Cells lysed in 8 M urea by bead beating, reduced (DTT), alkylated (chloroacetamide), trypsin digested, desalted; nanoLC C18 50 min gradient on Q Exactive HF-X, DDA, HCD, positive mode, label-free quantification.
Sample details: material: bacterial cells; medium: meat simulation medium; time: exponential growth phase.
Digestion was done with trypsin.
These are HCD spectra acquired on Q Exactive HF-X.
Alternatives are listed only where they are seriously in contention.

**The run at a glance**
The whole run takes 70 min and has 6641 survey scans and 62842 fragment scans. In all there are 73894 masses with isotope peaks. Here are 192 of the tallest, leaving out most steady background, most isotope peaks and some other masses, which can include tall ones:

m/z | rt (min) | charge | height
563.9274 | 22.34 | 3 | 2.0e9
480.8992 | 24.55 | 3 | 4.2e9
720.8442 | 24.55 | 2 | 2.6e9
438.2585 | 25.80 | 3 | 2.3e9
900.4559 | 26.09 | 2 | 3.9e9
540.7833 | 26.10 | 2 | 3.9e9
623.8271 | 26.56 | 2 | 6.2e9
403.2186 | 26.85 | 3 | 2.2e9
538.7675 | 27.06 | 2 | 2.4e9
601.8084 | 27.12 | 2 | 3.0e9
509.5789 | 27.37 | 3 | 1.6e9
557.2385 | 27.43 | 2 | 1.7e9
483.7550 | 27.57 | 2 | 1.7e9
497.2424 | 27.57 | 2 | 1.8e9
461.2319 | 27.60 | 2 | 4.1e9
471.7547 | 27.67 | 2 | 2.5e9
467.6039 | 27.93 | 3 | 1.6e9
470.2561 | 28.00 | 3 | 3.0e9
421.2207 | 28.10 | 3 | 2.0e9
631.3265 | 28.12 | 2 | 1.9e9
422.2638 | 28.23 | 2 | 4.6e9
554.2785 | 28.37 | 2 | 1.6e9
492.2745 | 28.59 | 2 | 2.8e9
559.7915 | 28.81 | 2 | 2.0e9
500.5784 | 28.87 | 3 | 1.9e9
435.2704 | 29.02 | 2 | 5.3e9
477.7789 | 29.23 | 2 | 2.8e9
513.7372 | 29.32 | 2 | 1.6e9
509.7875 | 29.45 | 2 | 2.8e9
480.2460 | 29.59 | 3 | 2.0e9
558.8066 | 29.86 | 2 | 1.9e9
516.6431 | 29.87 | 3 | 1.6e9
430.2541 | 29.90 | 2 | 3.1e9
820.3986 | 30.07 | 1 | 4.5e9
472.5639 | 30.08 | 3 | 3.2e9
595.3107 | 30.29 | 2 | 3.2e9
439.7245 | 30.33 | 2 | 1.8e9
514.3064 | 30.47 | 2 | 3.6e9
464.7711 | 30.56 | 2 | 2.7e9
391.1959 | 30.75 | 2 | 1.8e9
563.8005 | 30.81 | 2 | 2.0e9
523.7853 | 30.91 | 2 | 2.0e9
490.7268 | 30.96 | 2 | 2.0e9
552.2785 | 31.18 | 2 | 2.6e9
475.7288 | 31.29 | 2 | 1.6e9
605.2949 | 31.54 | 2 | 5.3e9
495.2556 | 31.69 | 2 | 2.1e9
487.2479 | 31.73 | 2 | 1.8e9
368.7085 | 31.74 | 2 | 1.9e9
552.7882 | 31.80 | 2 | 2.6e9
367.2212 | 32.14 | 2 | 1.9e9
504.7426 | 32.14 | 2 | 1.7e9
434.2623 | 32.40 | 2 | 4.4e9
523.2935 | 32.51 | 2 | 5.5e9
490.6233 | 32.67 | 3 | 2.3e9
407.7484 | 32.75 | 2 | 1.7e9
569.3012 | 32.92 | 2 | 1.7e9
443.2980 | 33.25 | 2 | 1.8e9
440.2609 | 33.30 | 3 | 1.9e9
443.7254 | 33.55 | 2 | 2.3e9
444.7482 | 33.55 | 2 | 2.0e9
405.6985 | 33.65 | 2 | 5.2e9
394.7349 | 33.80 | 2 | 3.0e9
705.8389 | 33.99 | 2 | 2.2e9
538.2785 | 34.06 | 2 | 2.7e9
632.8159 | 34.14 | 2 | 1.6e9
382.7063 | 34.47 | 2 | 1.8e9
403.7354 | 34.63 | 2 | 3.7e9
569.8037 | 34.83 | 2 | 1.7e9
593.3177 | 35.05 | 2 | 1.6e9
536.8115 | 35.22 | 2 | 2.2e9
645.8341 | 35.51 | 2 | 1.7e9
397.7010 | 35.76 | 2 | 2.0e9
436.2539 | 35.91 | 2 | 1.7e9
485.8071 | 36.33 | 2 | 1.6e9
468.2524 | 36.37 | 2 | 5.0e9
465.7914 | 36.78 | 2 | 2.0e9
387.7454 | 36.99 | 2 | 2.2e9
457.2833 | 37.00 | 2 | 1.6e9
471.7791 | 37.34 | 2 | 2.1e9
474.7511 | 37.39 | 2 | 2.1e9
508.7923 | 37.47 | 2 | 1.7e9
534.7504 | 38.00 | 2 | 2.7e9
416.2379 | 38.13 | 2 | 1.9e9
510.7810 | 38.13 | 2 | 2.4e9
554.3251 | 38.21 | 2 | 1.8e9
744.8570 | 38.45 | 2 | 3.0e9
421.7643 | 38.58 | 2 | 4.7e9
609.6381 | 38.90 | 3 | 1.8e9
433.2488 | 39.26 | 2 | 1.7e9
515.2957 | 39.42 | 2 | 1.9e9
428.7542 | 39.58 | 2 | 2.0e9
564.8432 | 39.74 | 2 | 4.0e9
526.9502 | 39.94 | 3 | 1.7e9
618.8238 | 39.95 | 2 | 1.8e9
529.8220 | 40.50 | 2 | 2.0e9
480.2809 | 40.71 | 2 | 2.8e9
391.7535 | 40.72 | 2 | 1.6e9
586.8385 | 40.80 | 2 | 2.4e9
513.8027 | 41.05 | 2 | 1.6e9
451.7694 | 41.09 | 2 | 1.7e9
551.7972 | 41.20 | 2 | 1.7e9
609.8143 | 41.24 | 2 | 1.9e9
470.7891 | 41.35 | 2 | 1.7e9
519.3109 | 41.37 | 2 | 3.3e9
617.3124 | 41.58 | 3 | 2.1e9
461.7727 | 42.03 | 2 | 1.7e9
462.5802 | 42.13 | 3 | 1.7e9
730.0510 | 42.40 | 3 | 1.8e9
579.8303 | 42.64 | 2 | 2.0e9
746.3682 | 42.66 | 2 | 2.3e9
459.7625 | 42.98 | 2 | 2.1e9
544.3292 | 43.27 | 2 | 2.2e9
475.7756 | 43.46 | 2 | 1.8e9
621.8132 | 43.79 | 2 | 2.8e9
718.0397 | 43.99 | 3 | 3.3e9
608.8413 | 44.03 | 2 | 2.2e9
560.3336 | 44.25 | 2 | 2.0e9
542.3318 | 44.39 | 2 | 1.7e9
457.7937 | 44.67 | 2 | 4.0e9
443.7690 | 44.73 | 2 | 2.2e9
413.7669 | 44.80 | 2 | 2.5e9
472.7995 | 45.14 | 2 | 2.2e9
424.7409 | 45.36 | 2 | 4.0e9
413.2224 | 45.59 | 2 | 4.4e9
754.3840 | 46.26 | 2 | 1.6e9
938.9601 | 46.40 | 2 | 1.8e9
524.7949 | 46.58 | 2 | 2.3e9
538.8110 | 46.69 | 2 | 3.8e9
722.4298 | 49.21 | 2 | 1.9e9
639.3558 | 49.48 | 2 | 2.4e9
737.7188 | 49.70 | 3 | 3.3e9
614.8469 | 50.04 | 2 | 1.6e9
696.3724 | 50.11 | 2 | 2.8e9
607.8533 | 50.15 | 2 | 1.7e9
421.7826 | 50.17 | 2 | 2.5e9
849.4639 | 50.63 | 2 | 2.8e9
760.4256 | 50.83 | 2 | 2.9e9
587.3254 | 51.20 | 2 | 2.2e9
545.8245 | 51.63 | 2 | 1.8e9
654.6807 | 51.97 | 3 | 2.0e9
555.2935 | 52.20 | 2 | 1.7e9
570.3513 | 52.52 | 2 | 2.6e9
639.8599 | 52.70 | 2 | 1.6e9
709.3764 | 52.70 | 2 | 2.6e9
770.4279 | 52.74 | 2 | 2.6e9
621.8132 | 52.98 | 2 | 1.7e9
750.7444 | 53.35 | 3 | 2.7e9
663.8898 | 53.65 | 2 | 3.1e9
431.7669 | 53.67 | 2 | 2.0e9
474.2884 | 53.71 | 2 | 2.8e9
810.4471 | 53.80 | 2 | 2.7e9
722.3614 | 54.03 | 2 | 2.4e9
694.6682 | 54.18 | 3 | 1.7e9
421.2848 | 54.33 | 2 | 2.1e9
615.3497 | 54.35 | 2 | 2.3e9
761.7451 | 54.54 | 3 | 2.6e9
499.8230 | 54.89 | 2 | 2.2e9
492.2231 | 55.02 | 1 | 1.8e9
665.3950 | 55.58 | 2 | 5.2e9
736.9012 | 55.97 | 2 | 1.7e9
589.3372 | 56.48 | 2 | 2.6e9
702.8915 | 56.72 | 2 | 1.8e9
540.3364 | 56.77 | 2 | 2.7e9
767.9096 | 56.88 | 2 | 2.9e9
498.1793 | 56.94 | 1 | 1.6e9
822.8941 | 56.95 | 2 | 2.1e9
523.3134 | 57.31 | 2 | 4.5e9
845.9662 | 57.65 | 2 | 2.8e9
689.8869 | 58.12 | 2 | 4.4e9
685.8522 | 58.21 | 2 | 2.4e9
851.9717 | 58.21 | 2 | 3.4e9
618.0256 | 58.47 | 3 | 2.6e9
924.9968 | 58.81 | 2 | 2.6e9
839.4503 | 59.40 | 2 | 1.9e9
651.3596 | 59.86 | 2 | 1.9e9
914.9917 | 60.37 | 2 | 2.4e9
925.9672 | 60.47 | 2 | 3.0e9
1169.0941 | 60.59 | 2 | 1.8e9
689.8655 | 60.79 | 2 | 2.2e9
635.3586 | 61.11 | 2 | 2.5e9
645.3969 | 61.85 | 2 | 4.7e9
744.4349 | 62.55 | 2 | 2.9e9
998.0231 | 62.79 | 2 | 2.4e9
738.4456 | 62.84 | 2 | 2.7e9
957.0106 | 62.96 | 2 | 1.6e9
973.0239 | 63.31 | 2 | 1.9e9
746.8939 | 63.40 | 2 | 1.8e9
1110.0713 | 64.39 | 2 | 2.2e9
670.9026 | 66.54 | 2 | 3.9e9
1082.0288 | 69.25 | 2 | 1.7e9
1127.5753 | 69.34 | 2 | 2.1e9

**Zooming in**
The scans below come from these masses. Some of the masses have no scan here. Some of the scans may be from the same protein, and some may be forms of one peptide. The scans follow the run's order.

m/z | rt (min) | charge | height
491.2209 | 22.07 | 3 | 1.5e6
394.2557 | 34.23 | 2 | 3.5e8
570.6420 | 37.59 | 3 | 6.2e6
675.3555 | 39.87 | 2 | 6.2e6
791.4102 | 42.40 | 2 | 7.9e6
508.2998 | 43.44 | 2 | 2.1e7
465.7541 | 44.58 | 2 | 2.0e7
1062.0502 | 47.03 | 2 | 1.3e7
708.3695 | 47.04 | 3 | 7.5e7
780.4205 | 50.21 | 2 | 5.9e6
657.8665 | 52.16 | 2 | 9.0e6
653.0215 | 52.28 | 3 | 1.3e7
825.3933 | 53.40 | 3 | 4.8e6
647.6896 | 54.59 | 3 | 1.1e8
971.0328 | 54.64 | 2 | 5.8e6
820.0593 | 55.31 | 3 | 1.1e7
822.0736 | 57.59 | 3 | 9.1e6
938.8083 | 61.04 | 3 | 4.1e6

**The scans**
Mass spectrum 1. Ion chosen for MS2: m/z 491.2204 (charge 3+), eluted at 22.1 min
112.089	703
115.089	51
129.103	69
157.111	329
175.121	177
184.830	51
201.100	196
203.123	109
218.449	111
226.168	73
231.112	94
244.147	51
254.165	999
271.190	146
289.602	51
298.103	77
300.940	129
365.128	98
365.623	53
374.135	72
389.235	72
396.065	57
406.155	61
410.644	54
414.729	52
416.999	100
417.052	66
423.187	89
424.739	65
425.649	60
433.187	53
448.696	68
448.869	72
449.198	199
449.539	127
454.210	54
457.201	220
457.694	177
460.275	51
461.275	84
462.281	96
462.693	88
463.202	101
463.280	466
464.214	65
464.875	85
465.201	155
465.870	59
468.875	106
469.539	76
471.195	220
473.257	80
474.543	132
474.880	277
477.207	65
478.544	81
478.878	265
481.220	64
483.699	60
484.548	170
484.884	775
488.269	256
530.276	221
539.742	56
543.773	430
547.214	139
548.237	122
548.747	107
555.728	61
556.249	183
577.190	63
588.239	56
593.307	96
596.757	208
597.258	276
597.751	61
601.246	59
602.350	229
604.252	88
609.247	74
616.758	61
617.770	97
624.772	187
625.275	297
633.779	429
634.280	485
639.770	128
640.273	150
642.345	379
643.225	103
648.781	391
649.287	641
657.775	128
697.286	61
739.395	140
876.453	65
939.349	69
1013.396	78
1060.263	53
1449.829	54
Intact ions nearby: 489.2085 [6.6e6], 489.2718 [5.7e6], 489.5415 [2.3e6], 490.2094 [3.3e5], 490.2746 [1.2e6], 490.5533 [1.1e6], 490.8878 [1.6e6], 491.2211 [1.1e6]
Proposed peptide: unknown

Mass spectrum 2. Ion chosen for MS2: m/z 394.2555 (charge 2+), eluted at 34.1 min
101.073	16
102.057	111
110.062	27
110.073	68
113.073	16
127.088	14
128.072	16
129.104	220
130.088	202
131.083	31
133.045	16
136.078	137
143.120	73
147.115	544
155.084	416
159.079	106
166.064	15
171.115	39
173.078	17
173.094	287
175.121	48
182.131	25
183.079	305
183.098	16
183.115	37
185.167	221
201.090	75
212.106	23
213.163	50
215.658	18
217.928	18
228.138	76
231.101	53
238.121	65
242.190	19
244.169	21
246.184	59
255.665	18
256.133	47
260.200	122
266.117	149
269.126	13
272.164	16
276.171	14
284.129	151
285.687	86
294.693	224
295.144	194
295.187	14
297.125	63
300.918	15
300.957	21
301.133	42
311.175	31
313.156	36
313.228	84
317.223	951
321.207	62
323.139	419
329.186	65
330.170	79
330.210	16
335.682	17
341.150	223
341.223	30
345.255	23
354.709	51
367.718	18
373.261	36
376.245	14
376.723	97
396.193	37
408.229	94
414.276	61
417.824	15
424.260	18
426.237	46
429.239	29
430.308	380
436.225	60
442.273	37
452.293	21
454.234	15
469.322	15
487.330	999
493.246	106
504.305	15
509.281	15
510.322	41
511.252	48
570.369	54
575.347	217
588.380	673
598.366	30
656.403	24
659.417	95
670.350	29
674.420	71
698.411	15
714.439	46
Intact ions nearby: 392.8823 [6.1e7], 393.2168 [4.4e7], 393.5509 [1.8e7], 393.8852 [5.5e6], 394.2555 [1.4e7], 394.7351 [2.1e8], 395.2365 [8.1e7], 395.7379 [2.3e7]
Proposed peptide: LVTEVVK (prob. 50%)
Peak labels: 147.115 -> y1, 185.167 -> a2, 129.104 -> y1-H2O, 575.347 -> y5, 130.088 -> y1-NH3, 102.057 -> Imm-E, 674.420 -> y6, 246.184 -> y2, 213.163 -> b2, 656.403 -> y6-H2O, 345.255 -> y3

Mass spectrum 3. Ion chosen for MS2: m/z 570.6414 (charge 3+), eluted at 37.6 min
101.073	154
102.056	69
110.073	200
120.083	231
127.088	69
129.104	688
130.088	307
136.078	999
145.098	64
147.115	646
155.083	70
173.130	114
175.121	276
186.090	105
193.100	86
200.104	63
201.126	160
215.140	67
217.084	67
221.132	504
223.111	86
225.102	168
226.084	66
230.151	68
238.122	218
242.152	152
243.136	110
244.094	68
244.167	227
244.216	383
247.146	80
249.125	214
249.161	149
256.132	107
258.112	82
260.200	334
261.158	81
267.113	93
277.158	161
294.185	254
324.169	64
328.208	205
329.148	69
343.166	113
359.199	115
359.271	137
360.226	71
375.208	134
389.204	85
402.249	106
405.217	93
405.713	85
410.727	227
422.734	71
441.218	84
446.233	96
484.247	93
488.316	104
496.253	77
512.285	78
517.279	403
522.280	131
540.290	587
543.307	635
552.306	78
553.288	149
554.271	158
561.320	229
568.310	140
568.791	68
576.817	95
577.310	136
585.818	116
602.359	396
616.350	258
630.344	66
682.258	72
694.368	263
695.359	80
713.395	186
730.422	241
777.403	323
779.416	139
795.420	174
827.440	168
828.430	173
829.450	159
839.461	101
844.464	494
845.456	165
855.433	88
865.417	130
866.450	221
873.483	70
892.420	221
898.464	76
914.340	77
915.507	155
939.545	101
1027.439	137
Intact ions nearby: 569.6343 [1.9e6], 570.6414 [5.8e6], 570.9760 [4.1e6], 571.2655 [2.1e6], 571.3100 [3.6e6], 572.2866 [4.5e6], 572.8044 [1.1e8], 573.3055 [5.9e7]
Proposed peptide: KTFYPGTANQNEVLK (prob. 99%)
Peak labels: 136.078 -> Imm-Y, 129.104 -> y1-H2O, 147.115 -> y1, 540.290 -> b4, 844.464 -> y7, 602.359 -> y5, 260.200 -> y2, 777.403 -> b7-H2O, 130.088 -> y1-NH3, 694.368 -> b6, 730.422 -> y6, 120.083 -> Imm-F, 866.450 -> b8, 238.122 -> int. PGT-H2O, 713.395 -> y6-NH3, 795.420 -> b7, 827.440 -> y7-NH3, 915.507 -> y8, 101.073 -> Imm-Q, 359.271 -> y3, 577.310 -> y11-NH3²⁺, 522.280 -> b4-H2O, 585.818 -> y11²⁺, 343.166 -> int. NEV, 256.132 -> int. PGT, 488.316 -> y4, 576.817 -> y11-H2O²⁺, 389.204 -> b7-H2O²⁺, 441.218 -> int. PGTAN, 422.734 -> y7²⁺, 102.056 -> Imm-E, 230.151 -> b2
Probably mixed in: NNHGSDGYSYVDLNR, 3+, precursor 570.93. Ions: 175.121 -> y1, 402.249 -> y3, 517.279 -> y4, 616.350 -> y5, 779.416 -> y6

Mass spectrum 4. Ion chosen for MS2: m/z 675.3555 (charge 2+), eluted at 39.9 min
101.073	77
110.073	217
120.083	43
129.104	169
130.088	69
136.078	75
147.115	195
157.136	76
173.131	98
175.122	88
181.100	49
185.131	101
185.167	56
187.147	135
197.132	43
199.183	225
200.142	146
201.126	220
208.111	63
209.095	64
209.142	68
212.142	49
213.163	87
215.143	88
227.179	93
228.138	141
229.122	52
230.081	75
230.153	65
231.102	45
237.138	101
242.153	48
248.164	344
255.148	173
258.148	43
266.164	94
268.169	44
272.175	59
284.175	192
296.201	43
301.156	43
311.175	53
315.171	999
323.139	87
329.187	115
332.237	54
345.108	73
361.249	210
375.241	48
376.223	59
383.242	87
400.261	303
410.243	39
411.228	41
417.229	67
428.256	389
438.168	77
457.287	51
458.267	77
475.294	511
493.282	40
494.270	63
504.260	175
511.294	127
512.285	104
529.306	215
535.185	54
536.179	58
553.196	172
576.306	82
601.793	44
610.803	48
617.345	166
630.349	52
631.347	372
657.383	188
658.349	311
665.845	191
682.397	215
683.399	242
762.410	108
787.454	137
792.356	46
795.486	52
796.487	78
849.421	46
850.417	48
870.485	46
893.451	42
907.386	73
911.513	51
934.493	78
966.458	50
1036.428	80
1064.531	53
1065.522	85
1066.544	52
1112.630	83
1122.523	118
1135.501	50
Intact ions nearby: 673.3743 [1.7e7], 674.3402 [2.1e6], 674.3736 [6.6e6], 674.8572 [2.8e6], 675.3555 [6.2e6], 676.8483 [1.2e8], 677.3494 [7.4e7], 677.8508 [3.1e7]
Proposed peptide: LATEM[Oxidation]GLLSGGQR via the M+1 peak (prob. 85%)
Peak labels: 504.260 -> y5, 617.345 -> y6, 787.454 -> y8, 185.131 -> b2, 175.122 -> y1, 934.493 -> y9, 101.073 -> Imm-Q, 157.136 -> a2, 417.229 -> y4, 268.169 -> b3-H2O

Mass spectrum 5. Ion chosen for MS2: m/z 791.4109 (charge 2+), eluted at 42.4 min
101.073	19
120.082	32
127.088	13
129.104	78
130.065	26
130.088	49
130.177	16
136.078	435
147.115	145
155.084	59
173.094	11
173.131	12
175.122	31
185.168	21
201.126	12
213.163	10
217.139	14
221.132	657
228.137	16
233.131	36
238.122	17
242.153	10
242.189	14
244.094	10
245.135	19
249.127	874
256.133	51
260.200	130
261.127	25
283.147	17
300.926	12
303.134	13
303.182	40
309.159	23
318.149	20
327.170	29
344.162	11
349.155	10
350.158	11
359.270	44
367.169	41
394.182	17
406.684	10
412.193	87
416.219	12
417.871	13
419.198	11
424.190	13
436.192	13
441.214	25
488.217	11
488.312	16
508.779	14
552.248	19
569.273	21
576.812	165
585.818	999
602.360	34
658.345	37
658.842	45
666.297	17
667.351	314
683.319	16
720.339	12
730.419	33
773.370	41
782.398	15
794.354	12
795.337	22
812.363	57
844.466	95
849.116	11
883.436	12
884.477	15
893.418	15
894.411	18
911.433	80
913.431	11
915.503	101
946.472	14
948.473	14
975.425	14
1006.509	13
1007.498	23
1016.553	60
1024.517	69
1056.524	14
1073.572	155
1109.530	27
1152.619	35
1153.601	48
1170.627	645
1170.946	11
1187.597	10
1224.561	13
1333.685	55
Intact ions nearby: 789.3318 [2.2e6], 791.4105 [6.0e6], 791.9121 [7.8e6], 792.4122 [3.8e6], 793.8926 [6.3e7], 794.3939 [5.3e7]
Relative to scan 3, this peptide measures about 128.10 Da lighter. Shared peaks include scan 3's y2, y3, y4, y5, y6, y7, y8 and y11²⁺. Shifted by that mass: scan 3's b4 to 412.193 (b3 here).
Proposed peptide: TFYPGTANQNEVLK (prob. 99%)
Peak labels: 585.818 -> y11²⁺, 249.127 -> b2, 221.132 -> a2, 1170.627 -> y11, 136.078 -> Imm-Y, 667.351 -> y12²⁺, 576.812 -> y11-H2O²⁺, 1073.572 -> y10, 147.115 -> y1, 260.200 -> y2, 915.503 -> y8, 844.466 -> y7, 412.193 -> b3, 129.104 -> y1-H2O, 1016.553 -> y9, 155.084 -> int. PG, 1333.685 -> y12, 256.133 -> int. PGT, 130.088 -> y1-NH3, 1153.601 -> y11-NH3, 658.842 -> y12-NH3²⁺, 359.270 -> y3, 658.345 -> y12-H2O²⁺, 233.131 -> int. YP-CO, 1152.619 -> y11-H2O, 602.360 -> y5, 730.419 -> y6, 120.082 -> Imm-F, 327.170 -> int. PGTA, 441.214 -> int. PGTAN, 261.127 -> int. YP, 569.273 -> int. PGTANQ, 185.168 -> int. VL-CO, 318.149 -> int. YPG, 101.073 -> Imm-Q, 238.122 -> int. PGT-H2O, 394.182 -> b3-H2O, 488.312 -> y4, 782.398 -> p-H2O²⁺, 242.189 -> y2-H2O, 508.779 -> y9²⁺, 127.088 -> int. PG-CO, 720.339 -> b7-H2O, 173.094 -> int. TA, 419.198 -> int. YPGT, 344.162 -> int. GTAN, 244.094 -> int. NE, 213.163 -> int. VL

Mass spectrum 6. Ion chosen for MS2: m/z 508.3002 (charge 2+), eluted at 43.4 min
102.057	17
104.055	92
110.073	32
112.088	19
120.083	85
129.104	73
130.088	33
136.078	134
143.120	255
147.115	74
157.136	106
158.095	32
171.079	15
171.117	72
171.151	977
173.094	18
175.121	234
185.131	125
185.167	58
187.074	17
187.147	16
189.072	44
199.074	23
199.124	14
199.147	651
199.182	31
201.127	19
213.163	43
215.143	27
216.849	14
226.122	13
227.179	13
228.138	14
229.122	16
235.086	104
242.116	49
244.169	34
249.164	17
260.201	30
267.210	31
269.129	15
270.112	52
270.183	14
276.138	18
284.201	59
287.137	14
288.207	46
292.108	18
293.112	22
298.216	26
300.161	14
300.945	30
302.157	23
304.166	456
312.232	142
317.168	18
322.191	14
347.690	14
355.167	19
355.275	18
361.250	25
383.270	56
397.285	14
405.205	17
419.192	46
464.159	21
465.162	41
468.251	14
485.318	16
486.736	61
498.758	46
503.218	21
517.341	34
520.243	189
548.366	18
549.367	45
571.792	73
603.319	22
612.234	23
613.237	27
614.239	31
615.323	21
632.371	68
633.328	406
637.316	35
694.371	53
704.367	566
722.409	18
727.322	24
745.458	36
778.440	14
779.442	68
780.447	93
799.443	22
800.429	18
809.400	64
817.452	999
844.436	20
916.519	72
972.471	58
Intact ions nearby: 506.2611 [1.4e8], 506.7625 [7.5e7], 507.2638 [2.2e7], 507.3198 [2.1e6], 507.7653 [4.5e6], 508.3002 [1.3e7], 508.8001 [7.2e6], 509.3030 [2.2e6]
Proposed peptide: VVLALTDER (prob. 99%)
Peak labels: 817.452 -> y7, 171.151 -> a2, 199.147 -> b2, 704.367 -> y6, 304.166 -> y2, 633.328 -> y5, 175.121 -> y1, 520.243 -> y4, 312.232 -> b3, 185.131 -> int. LA, 157.136 -> int. LA-CO, 916.519 -> y8, 284.201 -> int. VLA, 185.167 -> int. VL-CO, 383.270 -> b4, 419.192 -> y3, 213.163 -> int. VL, 158.095 -> y1-NH3, 215.143 -> int. LT, 298.216 -> int. LAL, 799.443 -> y7-H2O, 615.323 -> y5-H2O, 503.218 -> y4-NH3, 112.088 -> Imm-R-NH3, 317.168 -> y5²⁺, 800.429 -> y7-NH3, 355.275 -> a4, 102.057 -> Imm-E, 187.147 -> int. LT-CO, 397.285 -> int. VLAL, 287.137 -> y2-NH3

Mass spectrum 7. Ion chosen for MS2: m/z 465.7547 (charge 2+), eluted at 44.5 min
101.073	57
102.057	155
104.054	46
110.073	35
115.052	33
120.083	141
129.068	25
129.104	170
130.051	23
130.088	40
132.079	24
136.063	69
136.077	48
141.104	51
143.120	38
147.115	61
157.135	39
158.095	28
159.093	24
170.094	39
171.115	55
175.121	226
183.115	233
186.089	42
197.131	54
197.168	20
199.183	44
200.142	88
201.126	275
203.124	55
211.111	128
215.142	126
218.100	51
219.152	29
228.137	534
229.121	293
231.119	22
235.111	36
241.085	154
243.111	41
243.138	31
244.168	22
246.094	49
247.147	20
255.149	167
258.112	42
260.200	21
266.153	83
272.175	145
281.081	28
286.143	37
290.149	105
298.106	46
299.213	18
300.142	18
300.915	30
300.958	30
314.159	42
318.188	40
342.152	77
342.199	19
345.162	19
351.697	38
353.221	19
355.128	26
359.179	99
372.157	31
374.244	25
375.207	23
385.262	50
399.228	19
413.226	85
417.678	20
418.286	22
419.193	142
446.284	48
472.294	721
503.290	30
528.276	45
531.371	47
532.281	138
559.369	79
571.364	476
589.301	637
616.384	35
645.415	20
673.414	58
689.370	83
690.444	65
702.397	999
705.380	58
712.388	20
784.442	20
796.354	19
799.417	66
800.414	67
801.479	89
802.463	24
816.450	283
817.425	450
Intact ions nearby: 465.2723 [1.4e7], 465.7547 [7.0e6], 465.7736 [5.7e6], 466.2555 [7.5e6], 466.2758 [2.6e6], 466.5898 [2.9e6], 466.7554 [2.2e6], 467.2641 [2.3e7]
Proposed peptide: LDLGLEDR (prob. 99%)
Peak labels: 589.301 -> y5, 229.121 -> b2, 201.126 -> a2, 175.121 -> y1, 102.057 -> Imm-E, 419.193 -> y3, 532.281 -> y4, 211.111 -> b2-H2O, 290.149 -> y2, 351.697 -> y6²⁺, 286.143 -> int. DLG, 158.095 -> y1-NH3, 399.228 -> b4
Probably mixed in: INMVSIPR, 2+, precursor 465.27. Ions: 228.137 -> b2, 272.175 -> y2, 359.179 -> b3, 385.262 -> y3, 472.294 -> y4, 571.364 -> y5, 816.450 -> y7

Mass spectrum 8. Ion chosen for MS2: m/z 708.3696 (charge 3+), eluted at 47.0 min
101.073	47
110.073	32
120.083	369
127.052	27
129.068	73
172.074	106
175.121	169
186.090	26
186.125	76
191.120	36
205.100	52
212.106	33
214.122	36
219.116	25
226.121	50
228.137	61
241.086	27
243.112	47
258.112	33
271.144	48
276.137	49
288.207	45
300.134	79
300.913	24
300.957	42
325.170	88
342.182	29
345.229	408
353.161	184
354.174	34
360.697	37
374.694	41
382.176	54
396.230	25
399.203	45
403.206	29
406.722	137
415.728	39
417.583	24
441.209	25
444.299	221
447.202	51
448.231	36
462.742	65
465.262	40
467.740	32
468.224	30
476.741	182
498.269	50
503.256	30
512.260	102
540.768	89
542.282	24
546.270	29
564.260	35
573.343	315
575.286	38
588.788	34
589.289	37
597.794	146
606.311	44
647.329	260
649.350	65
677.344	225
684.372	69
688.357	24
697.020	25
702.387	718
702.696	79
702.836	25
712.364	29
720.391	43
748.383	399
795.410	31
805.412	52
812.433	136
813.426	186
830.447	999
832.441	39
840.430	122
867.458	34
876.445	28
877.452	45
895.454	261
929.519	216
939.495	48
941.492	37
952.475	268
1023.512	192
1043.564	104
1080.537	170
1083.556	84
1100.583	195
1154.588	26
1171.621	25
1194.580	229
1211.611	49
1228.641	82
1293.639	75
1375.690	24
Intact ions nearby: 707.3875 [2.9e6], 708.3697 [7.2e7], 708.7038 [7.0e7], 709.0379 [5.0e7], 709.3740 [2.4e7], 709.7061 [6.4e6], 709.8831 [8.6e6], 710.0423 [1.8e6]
Proposed peptide: ASGHPNIAFGAGNVQEEVGLR (prob. 99%)
Peak labels: 830.447 -> y7, 702.387 -> y6, 345.229 -> y3, 748.383 -> b8, 120.083 -> Imm-F, 573.343 -> y5, 952.475 -> b10, 895.454 -> b9, 647.329 -> b14²⁺, 1194.580 -> b13, 677.344 -> b7, 444.299 -> y4, 929.519 -> y8, 1100.583 -> y10, 1023.512 -> b11, 813.426 -> y7-NH3, 353.161 -> b4, 476.741 -> b10²⁺, 1080.537 -> b12, 175.121 -> y1, 597.794 -> b13²⁺, 406.722 -> y7-H2O²⁺, 812.433 -> y7-H2O, 172.074 -> int. GN, 1043.564 -> y9, 512.260 -> b11²⁺, 540.768 -> b12²⁺, 1083.556 -> y10-NH3, 1228.641 -> y12, 300.134 -> int. GAGN, 702.696 -> p-NH3³⁺, 186.125 -> int. NV-CO, 1293.639 -> b14, 129.068 -> int. GA, 684.372 -> y6-H2O, 649.350 -> a7, 228.137 -> int. NI, 205.100 -> int. FG, 276.137 -> int. AFG, 1211.611 -> y12-NH3, 271.144 -> int. GNV, 101.073 -> Imm-Q, 243.112 -> int. AGN, 877.452 -> y17-NH3²⁺, 399.203 -> int. GNVQ, 288.207 -> y2, 606.311 -> y12-NH3²⁺, 720.391 -> a8, 374.694 -> b8²⁺, 465.262 -> y8²⁺, 415.728 -> y7²⁺, 589.289 -> b13-H2O²⁺ isotope, 448.231 -> b9²⁺, 191.120 -> int. AF-CO, 214.122 -> int. NV, 564.260 -> b6, 867.458 -> a9, 588.788 -> b13-H2O²⁺, 212.106 -> int. PN, 258.112 -> int. QE, 110.073 -> Imm-H, 467.740 -> b10-H2O²⁺, 468.224 -> b10-NH3²⁺, 503.256 -> b11-H2O²⁺, 342.182 -> int. NVQ, 186.090 -> int. GAG, 1154.588 -> y11-NH3, 219.116 -> int. AF, 396.230 -> int. PNIA, 1171.621 -> y11, 542.282 -> y10-NH3²⁺, 688.357 -> y13²⁺

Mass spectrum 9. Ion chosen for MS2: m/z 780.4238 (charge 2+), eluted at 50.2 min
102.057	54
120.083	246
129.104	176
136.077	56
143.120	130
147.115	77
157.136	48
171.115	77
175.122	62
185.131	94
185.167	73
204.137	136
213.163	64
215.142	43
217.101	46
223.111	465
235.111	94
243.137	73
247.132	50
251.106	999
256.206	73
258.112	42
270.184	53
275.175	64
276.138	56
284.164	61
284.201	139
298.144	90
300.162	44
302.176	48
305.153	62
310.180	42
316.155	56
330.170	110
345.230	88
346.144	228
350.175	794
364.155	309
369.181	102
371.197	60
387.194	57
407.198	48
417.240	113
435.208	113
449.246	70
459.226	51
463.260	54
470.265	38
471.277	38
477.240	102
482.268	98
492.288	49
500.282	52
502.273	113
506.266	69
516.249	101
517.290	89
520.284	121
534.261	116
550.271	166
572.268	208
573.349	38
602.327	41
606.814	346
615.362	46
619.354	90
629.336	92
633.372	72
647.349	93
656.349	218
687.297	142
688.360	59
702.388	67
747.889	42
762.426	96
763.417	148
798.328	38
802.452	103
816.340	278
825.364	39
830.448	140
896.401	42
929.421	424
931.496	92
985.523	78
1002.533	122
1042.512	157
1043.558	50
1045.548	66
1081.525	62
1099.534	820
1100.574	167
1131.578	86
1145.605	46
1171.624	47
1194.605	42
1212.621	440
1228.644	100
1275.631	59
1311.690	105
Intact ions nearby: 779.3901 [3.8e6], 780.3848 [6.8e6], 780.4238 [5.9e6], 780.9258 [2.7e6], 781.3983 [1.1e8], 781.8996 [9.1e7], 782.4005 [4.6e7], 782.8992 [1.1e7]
Against scan 8, this peptide measures about 563.25 Da lighter. Recurring here: scan 8's y5, y6, y7, y9, y10, y11, y12 and y13²⁺. Shifted by that mass: scan 8's b8 to 185.131 (b2 here).
Proposed peptide: IAFGAGNVQEEVGLR (prob. 90%)
Peak labels: 120.083 -> Imm-F, 1100.574 -> y10, 830.448 -> y7, 1228.644 -> y12, 185.131 -> b2, 345.230 -> y3, 702.388 -> y6, 175.122 -> y1, 688.360 -> y13²⁺, 102.057 -> Imm-E, 1043.558 -> y9, 157.136 -> a2, 1171.624 -> y11, 573.349 -> y5

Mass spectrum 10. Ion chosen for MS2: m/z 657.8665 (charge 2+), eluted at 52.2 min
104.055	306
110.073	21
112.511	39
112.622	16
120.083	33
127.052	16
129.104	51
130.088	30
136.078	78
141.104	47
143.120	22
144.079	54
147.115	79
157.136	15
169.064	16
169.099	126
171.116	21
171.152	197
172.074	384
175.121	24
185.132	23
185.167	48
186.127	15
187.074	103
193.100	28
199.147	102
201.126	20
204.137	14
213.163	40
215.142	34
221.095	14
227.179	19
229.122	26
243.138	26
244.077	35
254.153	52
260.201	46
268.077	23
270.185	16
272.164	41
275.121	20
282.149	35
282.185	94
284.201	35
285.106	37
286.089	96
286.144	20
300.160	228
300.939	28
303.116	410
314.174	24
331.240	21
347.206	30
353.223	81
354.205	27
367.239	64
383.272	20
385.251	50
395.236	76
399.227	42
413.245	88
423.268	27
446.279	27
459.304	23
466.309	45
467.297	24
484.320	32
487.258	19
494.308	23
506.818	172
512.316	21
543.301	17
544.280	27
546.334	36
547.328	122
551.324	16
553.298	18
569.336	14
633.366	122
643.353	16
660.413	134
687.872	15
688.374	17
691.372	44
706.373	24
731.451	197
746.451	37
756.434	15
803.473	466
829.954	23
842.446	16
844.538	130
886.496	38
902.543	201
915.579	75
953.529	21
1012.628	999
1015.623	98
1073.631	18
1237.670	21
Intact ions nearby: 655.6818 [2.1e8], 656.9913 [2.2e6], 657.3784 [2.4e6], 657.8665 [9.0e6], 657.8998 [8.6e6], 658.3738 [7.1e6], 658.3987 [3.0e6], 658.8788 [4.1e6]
Proposed peptide: NGMPALAITVATR (prob. 90%)
Peak labels: 1012.628 -> y10, 303.116 -> b3, 172.074 -> b2, 104.055 -> Imm-M, 731.451 -> y7, 506.818 -> y10²⁺, 660.413 -> y6, 844.538 -> y8, 169.099 -> int. PA, 547.328 -> y5, 286.089 -> b3-NH3, 282.185 -> int. PAL, 353.223 -> int. PALA, 915.579 -> y9, 144.079 -> a2, 254.153 -> int. TVA-H2O, 385.251 -> int. AITV, 141.104 -> int. PA-CO, 466.309 -> int. PALAI, 272.164 -> int. TVA, 285.106 -> b3-H2O, 215.142 -> int. IT, 347.206 -> y3, 446.279 -> y4, 175.121 -> y1, 185.132 -> int. AL, 143.120 -> int. VA-CO, 171.116 -> int. VA, 201.126 -> int. TV, 275.121 -> a3, 157.136 -> int. AL-CO
Probably mixed in: EGILVGISSGAAIK, 2+, precursor 657.89. Ions: 147.115 -> y1, 187.074 -> b2, 260.201 -> y2, 300.160 -> b3, 331.240 -> y3, 413.245 -> b4, 512.316 -> b5, 546.334 -> y6, 569.336 -> b6, 633.366 -> y7, 746.451 -> y8, 803.473 -> y9, 902.543 -> y10, 1015.623 -> y11

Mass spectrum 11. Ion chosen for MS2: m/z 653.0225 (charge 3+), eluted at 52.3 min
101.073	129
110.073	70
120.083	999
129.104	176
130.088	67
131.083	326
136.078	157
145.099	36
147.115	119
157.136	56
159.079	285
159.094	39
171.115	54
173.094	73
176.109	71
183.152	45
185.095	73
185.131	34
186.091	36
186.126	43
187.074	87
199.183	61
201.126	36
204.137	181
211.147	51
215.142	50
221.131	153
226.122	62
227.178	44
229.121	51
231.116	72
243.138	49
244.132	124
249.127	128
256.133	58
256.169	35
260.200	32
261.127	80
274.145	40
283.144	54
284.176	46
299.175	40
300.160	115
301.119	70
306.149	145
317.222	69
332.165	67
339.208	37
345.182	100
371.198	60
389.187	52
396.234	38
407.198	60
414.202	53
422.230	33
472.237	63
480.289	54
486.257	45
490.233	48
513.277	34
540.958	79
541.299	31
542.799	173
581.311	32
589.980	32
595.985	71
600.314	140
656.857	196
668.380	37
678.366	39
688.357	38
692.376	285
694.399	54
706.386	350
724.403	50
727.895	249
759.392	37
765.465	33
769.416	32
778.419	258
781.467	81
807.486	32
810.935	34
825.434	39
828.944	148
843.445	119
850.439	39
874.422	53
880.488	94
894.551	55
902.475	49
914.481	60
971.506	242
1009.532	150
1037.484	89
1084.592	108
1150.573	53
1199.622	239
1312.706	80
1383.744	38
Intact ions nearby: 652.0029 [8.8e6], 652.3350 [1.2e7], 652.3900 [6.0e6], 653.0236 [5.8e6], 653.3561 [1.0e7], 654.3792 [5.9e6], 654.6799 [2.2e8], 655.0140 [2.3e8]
Proposed peptide: LGQGPQIIIYDASM[Oxidation]VAHK (prob. 90%)
Peak labels: 129.104 -> y1-H2O, 136.078 -> Imm-Y, 101.073 -> Imm-Q, 147.115 -> y1, 1037.484 -> y9, 110.073 -> Imm-H, 130.088 -> y1-NH3, 371.198 -> y7-H2O²⁺, 694.399 -> b7, 171.115 -> b2, 874.422 -> y8, 1150.573 -> y10, 284.176 -> y2, 299.175 -> b3, 688.357 -> y6, 759.392 -> y7, 807.486 -> b8, 581.311 -> b6

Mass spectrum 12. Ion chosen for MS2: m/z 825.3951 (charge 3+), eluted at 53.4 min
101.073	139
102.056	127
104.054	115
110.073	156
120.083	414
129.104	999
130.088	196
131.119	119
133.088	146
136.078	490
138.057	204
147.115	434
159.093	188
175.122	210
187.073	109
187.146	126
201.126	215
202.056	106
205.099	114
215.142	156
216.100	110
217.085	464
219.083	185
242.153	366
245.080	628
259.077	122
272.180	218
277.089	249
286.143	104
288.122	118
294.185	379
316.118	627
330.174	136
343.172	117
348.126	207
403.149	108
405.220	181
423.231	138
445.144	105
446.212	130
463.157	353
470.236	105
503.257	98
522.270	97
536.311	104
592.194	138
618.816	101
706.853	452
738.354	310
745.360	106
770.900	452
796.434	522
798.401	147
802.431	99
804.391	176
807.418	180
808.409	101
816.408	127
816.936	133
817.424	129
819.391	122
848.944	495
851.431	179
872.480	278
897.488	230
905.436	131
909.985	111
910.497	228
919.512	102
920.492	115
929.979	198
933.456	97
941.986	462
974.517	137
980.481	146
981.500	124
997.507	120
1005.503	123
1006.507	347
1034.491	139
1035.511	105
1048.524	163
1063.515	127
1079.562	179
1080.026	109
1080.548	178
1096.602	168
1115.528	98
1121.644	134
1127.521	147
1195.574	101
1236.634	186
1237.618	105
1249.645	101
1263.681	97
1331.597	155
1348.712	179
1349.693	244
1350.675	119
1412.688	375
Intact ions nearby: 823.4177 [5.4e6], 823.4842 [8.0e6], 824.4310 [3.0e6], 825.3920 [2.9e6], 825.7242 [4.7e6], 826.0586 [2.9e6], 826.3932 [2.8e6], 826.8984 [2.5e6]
Proposed peptide: DEAM[Oxidation]EWGVKPGDM[Oxidation]VTPYIEFK (prob. 99%)
Peak labels: 129.104 -> y1-H2O, 245.080 -> b2, 316.118 -> b3, 796.434 -> y6, 848.944 -> y15²⁺, 136.078 -> Imm-Y, 217.085 -> a2, 941.986 -> y16²⁺, 770.900 -> y13²⁺, 706.853 -> y12²⁺, 147.115 -> y1, 120.083 -> Imm-F, 294.185 -> y2, 1412.688 -> y12, 463.157 -> b4, 1006.507 -> y17²⁺, 277.089 -> int. M[Oxidation]E, 897.488 -> y7, 201.126 -> int. VT, 348.126 -> int. EAM[Oxidation], 130.088 -> y1-NH3, 159.093 -> Imm-W, 219.083 -> int. AM[Oxidation], 405.220 -> y3-H2O, 592.194 -> b5, 423.231 -> y3, 102.056 -> Imm-E, 819.391 -> p-H2O³⁺, 259.077 -> int. M[Oxidation]E-H2O, 997.507 -> y17-H2O²⁺, 288.122 -> a3, 104.054 -> Imm-M, 909.985 -> y16-CH4SO²⁺, 1080.026 -> y18²⁺, 445.144 -> b4-H2O, 536.311 -> y4, 503.257 -> int. PYIE

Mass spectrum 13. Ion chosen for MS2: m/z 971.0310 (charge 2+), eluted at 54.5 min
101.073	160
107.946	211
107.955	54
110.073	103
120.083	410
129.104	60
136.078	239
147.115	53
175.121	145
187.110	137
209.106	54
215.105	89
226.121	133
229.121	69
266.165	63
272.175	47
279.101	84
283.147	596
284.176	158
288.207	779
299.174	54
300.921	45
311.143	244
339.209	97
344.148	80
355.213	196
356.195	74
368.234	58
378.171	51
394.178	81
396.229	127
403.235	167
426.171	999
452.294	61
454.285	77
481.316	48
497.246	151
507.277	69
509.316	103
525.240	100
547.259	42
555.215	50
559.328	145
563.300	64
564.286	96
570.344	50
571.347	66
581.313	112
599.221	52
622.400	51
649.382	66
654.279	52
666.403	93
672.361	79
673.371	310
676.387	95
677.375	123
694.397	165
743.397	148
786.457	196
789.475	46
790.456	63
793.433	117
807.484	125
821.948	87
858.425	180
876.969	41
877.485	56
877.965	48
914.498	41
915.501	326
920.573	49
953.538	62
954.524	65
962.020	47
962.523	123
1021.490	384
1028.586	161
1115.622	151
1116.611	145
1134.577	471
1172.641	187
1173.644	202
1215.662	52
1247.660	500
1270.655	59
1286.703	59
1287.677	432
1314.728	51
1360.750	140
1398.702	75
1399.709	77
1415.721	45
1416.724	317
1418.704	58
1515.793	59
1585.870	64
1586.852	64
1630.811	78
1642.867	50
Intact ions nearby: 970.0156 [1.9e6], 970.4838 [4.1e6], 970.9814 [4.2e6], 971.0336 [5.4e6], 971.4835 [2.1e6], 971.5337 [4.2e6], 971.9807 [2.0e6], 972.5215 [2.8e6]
Against scan 11, this peptide measures about 16.00 Da lighter. The peaks in common include that scan's b3, b6, b7, b8, y1 and y2. Shifted by that mass: scan 11's y6 to 672.361, y7 to 743.397, y8 to 858.425, y9 to 1021.490, y10 to 1134.577.
Proposed peptide: LGQGPQIIIYDASMVAHK (prob. 99%)
Peak labels: 1247.660 -> y11, 1134.577 -> y10, 1021.490 -> y9, 136.078 -> Imm-Y, 355.213 -> y3, 858.425 -> y8, 694.397 -> b7, 101.073 -> Imm-Q, 284.176 -> y2, 743.397 -> y7, 1360.750 -> y12, 396.229 -> int. GPQI, 807.484 -> b8, 962.523 -> p-NH3²⁺, 677.375 -> b7-NH3, 793.433 -> y14²⁺, 581.313 -> b6, 110.073 -> Imm-H, 339.209 -> int. PQI, 564.286 -> b6-NH3, 676.387 -> b7-H2O, 666.403 -> a7, 821.948 -> y15²⁺, 672.361 -> y6, 454.285 -> y4, 356.195 -> b4, 1586.852 -> b15, 563.300 -> b6-H2O, 1585.870 -> y14, 790.456 -> b8-NH3, 266.165 -> y2-H2O, 452.294 -> int. PQII, 129.104 -> y1-H2O, 299.174 -> b3, 147.115 -> y1, 1642.867 -> y15, 920.573 -> b9, 962.020 -> p-H2O²⁺, 789.475 -> b8-H2O, 914.498 -> y17²⁺, 876.969 -> y16-H2O²⁺
Probably mixed in: FYDVENGSIEINGVDIR, 2+, precursor 970.49. Ions: 175.121 -> y1, 288.207 -> y2, 311.143 -> b2, 403.235 -> y3, 426.171 -> b3, 525.240 -> b4, 559.328 -> y5, 673.371 -> y6, 786.457 -> y7, 915.501 -> y8, 1028.586 -> y9, 1115.622 -> y10, 1172.641 -> y11

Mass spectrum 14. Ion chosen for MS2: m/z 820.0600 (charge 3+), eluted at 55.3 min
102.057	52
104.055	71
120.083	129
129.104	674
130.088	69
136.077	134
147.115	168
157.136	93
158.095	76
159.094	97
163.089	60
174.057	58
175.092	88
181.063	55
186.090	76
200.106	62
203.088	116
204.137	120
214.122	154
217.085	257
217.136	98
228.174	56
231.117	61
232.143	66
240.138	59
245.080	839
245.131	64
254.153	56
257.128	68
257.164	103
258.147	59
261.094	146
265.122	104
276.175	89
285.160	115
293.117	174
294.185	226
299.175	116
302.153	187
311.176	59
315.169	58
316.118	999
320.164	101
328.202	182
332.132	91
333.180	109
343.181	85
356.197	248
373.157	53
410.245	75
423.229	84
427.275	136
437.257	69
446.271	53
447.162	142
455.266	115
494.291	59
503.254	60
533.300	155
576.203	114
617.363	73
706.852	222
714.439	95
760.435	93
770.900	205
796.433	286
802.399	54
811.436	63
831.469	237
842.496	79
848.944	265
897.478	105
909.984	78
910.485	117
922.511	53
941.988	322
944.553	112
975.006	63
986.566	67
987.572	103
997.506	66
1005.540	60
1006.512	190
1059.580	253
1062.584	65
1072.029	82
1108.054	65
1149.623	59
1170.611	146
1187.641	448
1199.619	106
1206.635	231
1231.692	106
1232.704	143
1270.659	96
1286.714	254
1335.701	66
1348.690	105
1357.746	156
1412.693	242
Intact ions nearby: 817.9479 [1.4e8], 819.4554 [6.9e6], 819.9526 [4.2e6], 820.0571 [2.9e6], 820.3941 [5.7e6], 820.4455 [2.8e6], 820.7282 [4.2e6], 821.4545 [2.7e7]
Relative to scan 12, this peptide measures about 16.01 Da lighter. Recurring here: that scan's y6, y7, y12, y12²⁺, y13²⁺, y15²⁺, y16²⁺ and y17²⁺. Moved by the same mass, divided by the ion's charge: that scan's b4 to 447.162, y18²⁺ to 1072.029.
Proposed peptide: DEAMEWGVKPGDM[Oxidation]VTPYIEFK (prob. 99%)
Peak labels: 316.118 -> b3, 245.080 -> b2, 129.104 -> y1-H2O, 941.988 -> y16²⁺, 796.433 -> y6, 848.944 -> y15²⁺, 217.085 -> a2, 1412.693 -> y12, 294.185 -> y2, 706.852 -> y12²⁺, 770.900 -> y13²⁺, 1006.512 -> y17²⁺, 147.115 -> y1, 447.162 -> b4, 136.077 -> Imm-Y, 120.083 -> Imm-F, 910.485 -> y16-CH4SO²⁺ isotope, 576.203 -> b5, 1348.690 -> y12-CH4SO, 897.478 -> y7, 159.094 -> Imm-W, 332.132 -> int. EAM, 276.175 -> y2-H2O, 343.181 -> int. WGV, 423.229 -> y3, 1072.029 -> y18²⁺, 909.984 -> y16-CH4SO²⁺, 104.055 -> Imm-M, 130.088 -> y1-NH3, 997.506 -> y17-H2O²⁺, 811.436 -> y14-H2O²⁺, 503.254 -> int. PYIE, 373.157 -> int. EWG, 102.057 -> Imm-E

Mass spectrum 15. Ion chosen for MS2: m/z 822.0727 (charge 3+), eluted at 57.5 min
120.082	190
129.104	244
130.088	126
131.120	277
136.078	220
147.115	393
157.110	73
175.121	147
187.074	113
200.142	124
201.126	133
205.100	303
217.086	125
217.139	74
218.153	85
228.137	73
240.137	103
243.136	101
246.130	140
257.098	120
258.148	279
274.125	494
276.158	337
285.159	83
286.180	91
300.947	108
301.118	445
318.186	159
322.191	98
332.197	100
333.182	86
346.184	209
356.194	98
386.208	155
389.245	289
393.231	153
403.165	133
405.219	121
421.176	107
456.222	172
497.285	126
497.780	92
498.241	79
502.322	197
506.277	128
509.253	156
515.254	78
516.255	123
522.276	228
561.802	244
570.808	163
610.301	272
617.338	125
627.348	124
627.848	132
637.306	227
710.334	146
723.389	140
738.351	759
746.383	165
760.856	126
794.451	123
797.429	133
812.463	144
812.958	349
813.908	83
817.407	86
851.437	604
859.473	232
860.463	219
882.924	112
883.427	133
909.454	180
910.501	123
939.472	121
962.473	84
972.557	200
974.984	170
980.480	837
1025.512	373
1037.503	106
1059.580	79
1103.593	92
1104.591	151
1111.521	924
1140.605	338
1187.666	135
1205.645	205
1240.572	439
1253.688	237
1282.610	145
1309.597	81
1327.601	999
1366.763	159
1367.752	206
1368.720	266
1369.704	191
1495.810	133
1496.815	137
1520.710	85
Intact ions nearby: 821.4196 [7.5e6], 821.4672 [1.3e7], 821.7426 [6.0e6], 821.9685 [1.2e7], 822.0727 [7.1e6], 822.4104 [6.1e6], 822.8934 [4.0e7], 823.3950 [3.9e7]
Proposed peptide: ADNLTALMITHNMQDALTYGNR via the M+1 peak (prob. 99%)
Peak labels: 301.118 -> b3, 1025.512 -> y18²⁺, 610.301 -> y5, 136.078 -> Imm-Y, 346.184 -> y3, 909.454 -> y8, 974.984 -> y17²⁺, 509.253 -> y4, 175.121 -> y1, 710.334 -> y12²⁺, 1282.610 -> y11, 723.389 -> y6, 883.427 -> y15²⁺ isotope, 760.856 -> y13²⁺, 516.255 -> b5 isotope, 939.472 -> y16²⁺, 187.074 -> b2, 882.924 -> y15²⁺, 817.407 -> y14²⁺, 1520.710 -> y13, 515.254 -> b5, 157.110 -> y1-H2O

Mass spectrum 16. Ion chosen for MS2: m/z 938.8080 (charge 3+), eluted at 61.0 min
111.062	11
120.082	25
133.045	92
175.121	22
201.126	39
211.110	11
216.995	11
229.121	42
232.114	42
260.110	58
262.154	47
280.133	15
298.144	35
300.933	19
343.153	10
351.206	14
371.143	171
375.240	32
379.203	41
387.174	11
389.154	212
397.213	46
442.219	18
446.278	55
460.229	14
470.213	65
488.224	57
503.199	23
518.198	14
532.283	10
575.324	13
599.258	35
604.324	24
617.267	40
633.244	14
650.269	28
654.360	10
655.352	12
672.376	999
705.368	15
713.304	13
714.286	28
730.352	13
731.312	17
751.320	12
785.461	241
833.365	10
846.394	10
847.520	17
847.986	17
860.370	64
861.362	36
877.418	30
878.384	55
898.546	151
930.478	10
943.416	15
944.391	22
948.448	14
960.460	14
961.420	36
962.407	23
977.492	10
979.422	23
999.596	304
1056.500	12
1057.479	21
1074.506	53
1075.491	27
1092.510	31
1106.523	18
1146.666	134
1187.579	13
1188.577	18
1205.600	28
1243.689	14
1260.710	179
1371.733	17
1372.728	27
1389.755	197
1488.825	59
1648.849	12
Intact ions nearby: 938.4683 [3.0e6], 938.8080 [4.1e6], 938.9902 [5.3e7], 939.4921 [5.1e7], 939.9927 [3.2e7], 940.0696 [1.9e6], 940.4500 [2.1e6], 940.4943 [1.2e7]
Proposed peptide: TATYLVDPDIAFALDTGTAGDTPGMTAK via the M+1 peak (prob. 60%)
Peak labels: 1074.506 -> y22-NH3²⁺, 201.126 -> y2-NH3, 877.418 -> y9, 120.082 -> Imm-F, 604.324 -> y6, 1106.523 -> y12, 705.368 -> y7, 948.448 -> y10, 532.283 -> b5-H2O

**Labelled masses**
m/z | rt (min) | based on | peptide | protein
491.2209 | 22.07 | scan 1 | no label | -
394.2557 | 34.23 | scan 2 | LVTEVVK (uncertain) | M42 family metallopeptidase (A0AAW9JV50), if the peptide is right
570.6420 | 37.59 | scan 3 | KTFYPGTANQNEVLK | ABC transporter ATP-binding protein (A0AAW9JQN3)
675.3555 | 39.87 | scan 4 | LATEM[Oxidation]GLLSGGQR via the M+1 peak | ABC transporter ATP-binding protein (A0AAW9JQN3)
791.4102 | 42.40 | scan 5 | TFYPGTANQNEVLK | ABC transporter ATP-binding protein (A0AAW9JQN3)
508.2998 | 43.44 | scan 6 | VVLALTDER | ABC transporter ATP-binding protein (A0AAW9JQN3)
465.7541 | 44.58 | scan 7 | LDLGLEDR | ABC transporter ATP-binding protein (A0AAW9JQN3)
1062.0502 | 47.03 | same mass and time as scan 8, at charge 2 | ASGHPNIAFGAGNVQEEVGLR | M42 family metallopeptidase (A0AAW9JV50)
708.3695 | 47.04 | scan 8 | ASGHPNIAFGAGNVQEEVGLR | M42 family metallopeptidase (A0AAW9JV50)
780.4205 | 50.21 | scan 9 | IAFGAGNVQEEVGLR | M42 family metallopeptidase (A0AAW9JV50)
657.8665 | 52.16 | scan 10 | NGMPALAITVATR | M42 family metallopeptidase (A0AAW9JV50)
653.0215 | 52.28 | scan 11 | LGQGPQIIIYDASM[Oxidation]VAHK | M42 family metallopeptidase (A0AAW9JV50)
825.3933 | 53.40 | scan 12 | DEAM[Oxidation]EWGVKPGDM[Oxidation]VTPYIEFK | M42 family metallopeptidase (A0AAW9JV50)
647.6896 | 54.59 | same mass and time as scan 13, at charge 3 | LGQGPQIIIYDASMVAHK | M42 family metallopeptidase (A0AAW9JV50)
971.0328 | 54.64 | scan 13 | LGQGPQIIIYDASMVAHK | M42 family metallopeptidase (A0AAW9JV50)
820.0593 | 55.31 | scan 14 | DEAMEWGVKPGDM[Oxidation]VTPYIEFK | M42 family metallopeptidase (A0AAW9JV50)
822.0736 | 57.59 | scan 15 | ADNLTALMITHNMQDALTYGNR via the M+1 peak | ABC transporter ATP-binding protein (A0AAW9JQN3)
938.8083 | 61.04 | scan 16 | TATYLVDPDIAFALDTGTAGDTPGMTAK via the M+1 peak (uncertain) | M42 family metallopeptidase (A0AAW9JV50), if the peptide is right

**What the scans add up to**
- Scans 3, 4, 5, 6, 7 and 15: 6 peptides of ABC transporter ATP-binding protein (RAK27_04430, A0AAW9JQN3). These scans cover residues 15-29, 140-160, 192-200 and 203-224 of its 272 residues.
- Scans 8, 9, 10, 11, 12, 13 and 14: 5 peptides of M42 family metallopeptidase (RAK27_07355, A0AAW9JV50). These scans cover residues 147-167, 198-218, 255-272 and 309-321 of its 360 residues. Scans 2 and 16 may belong here too.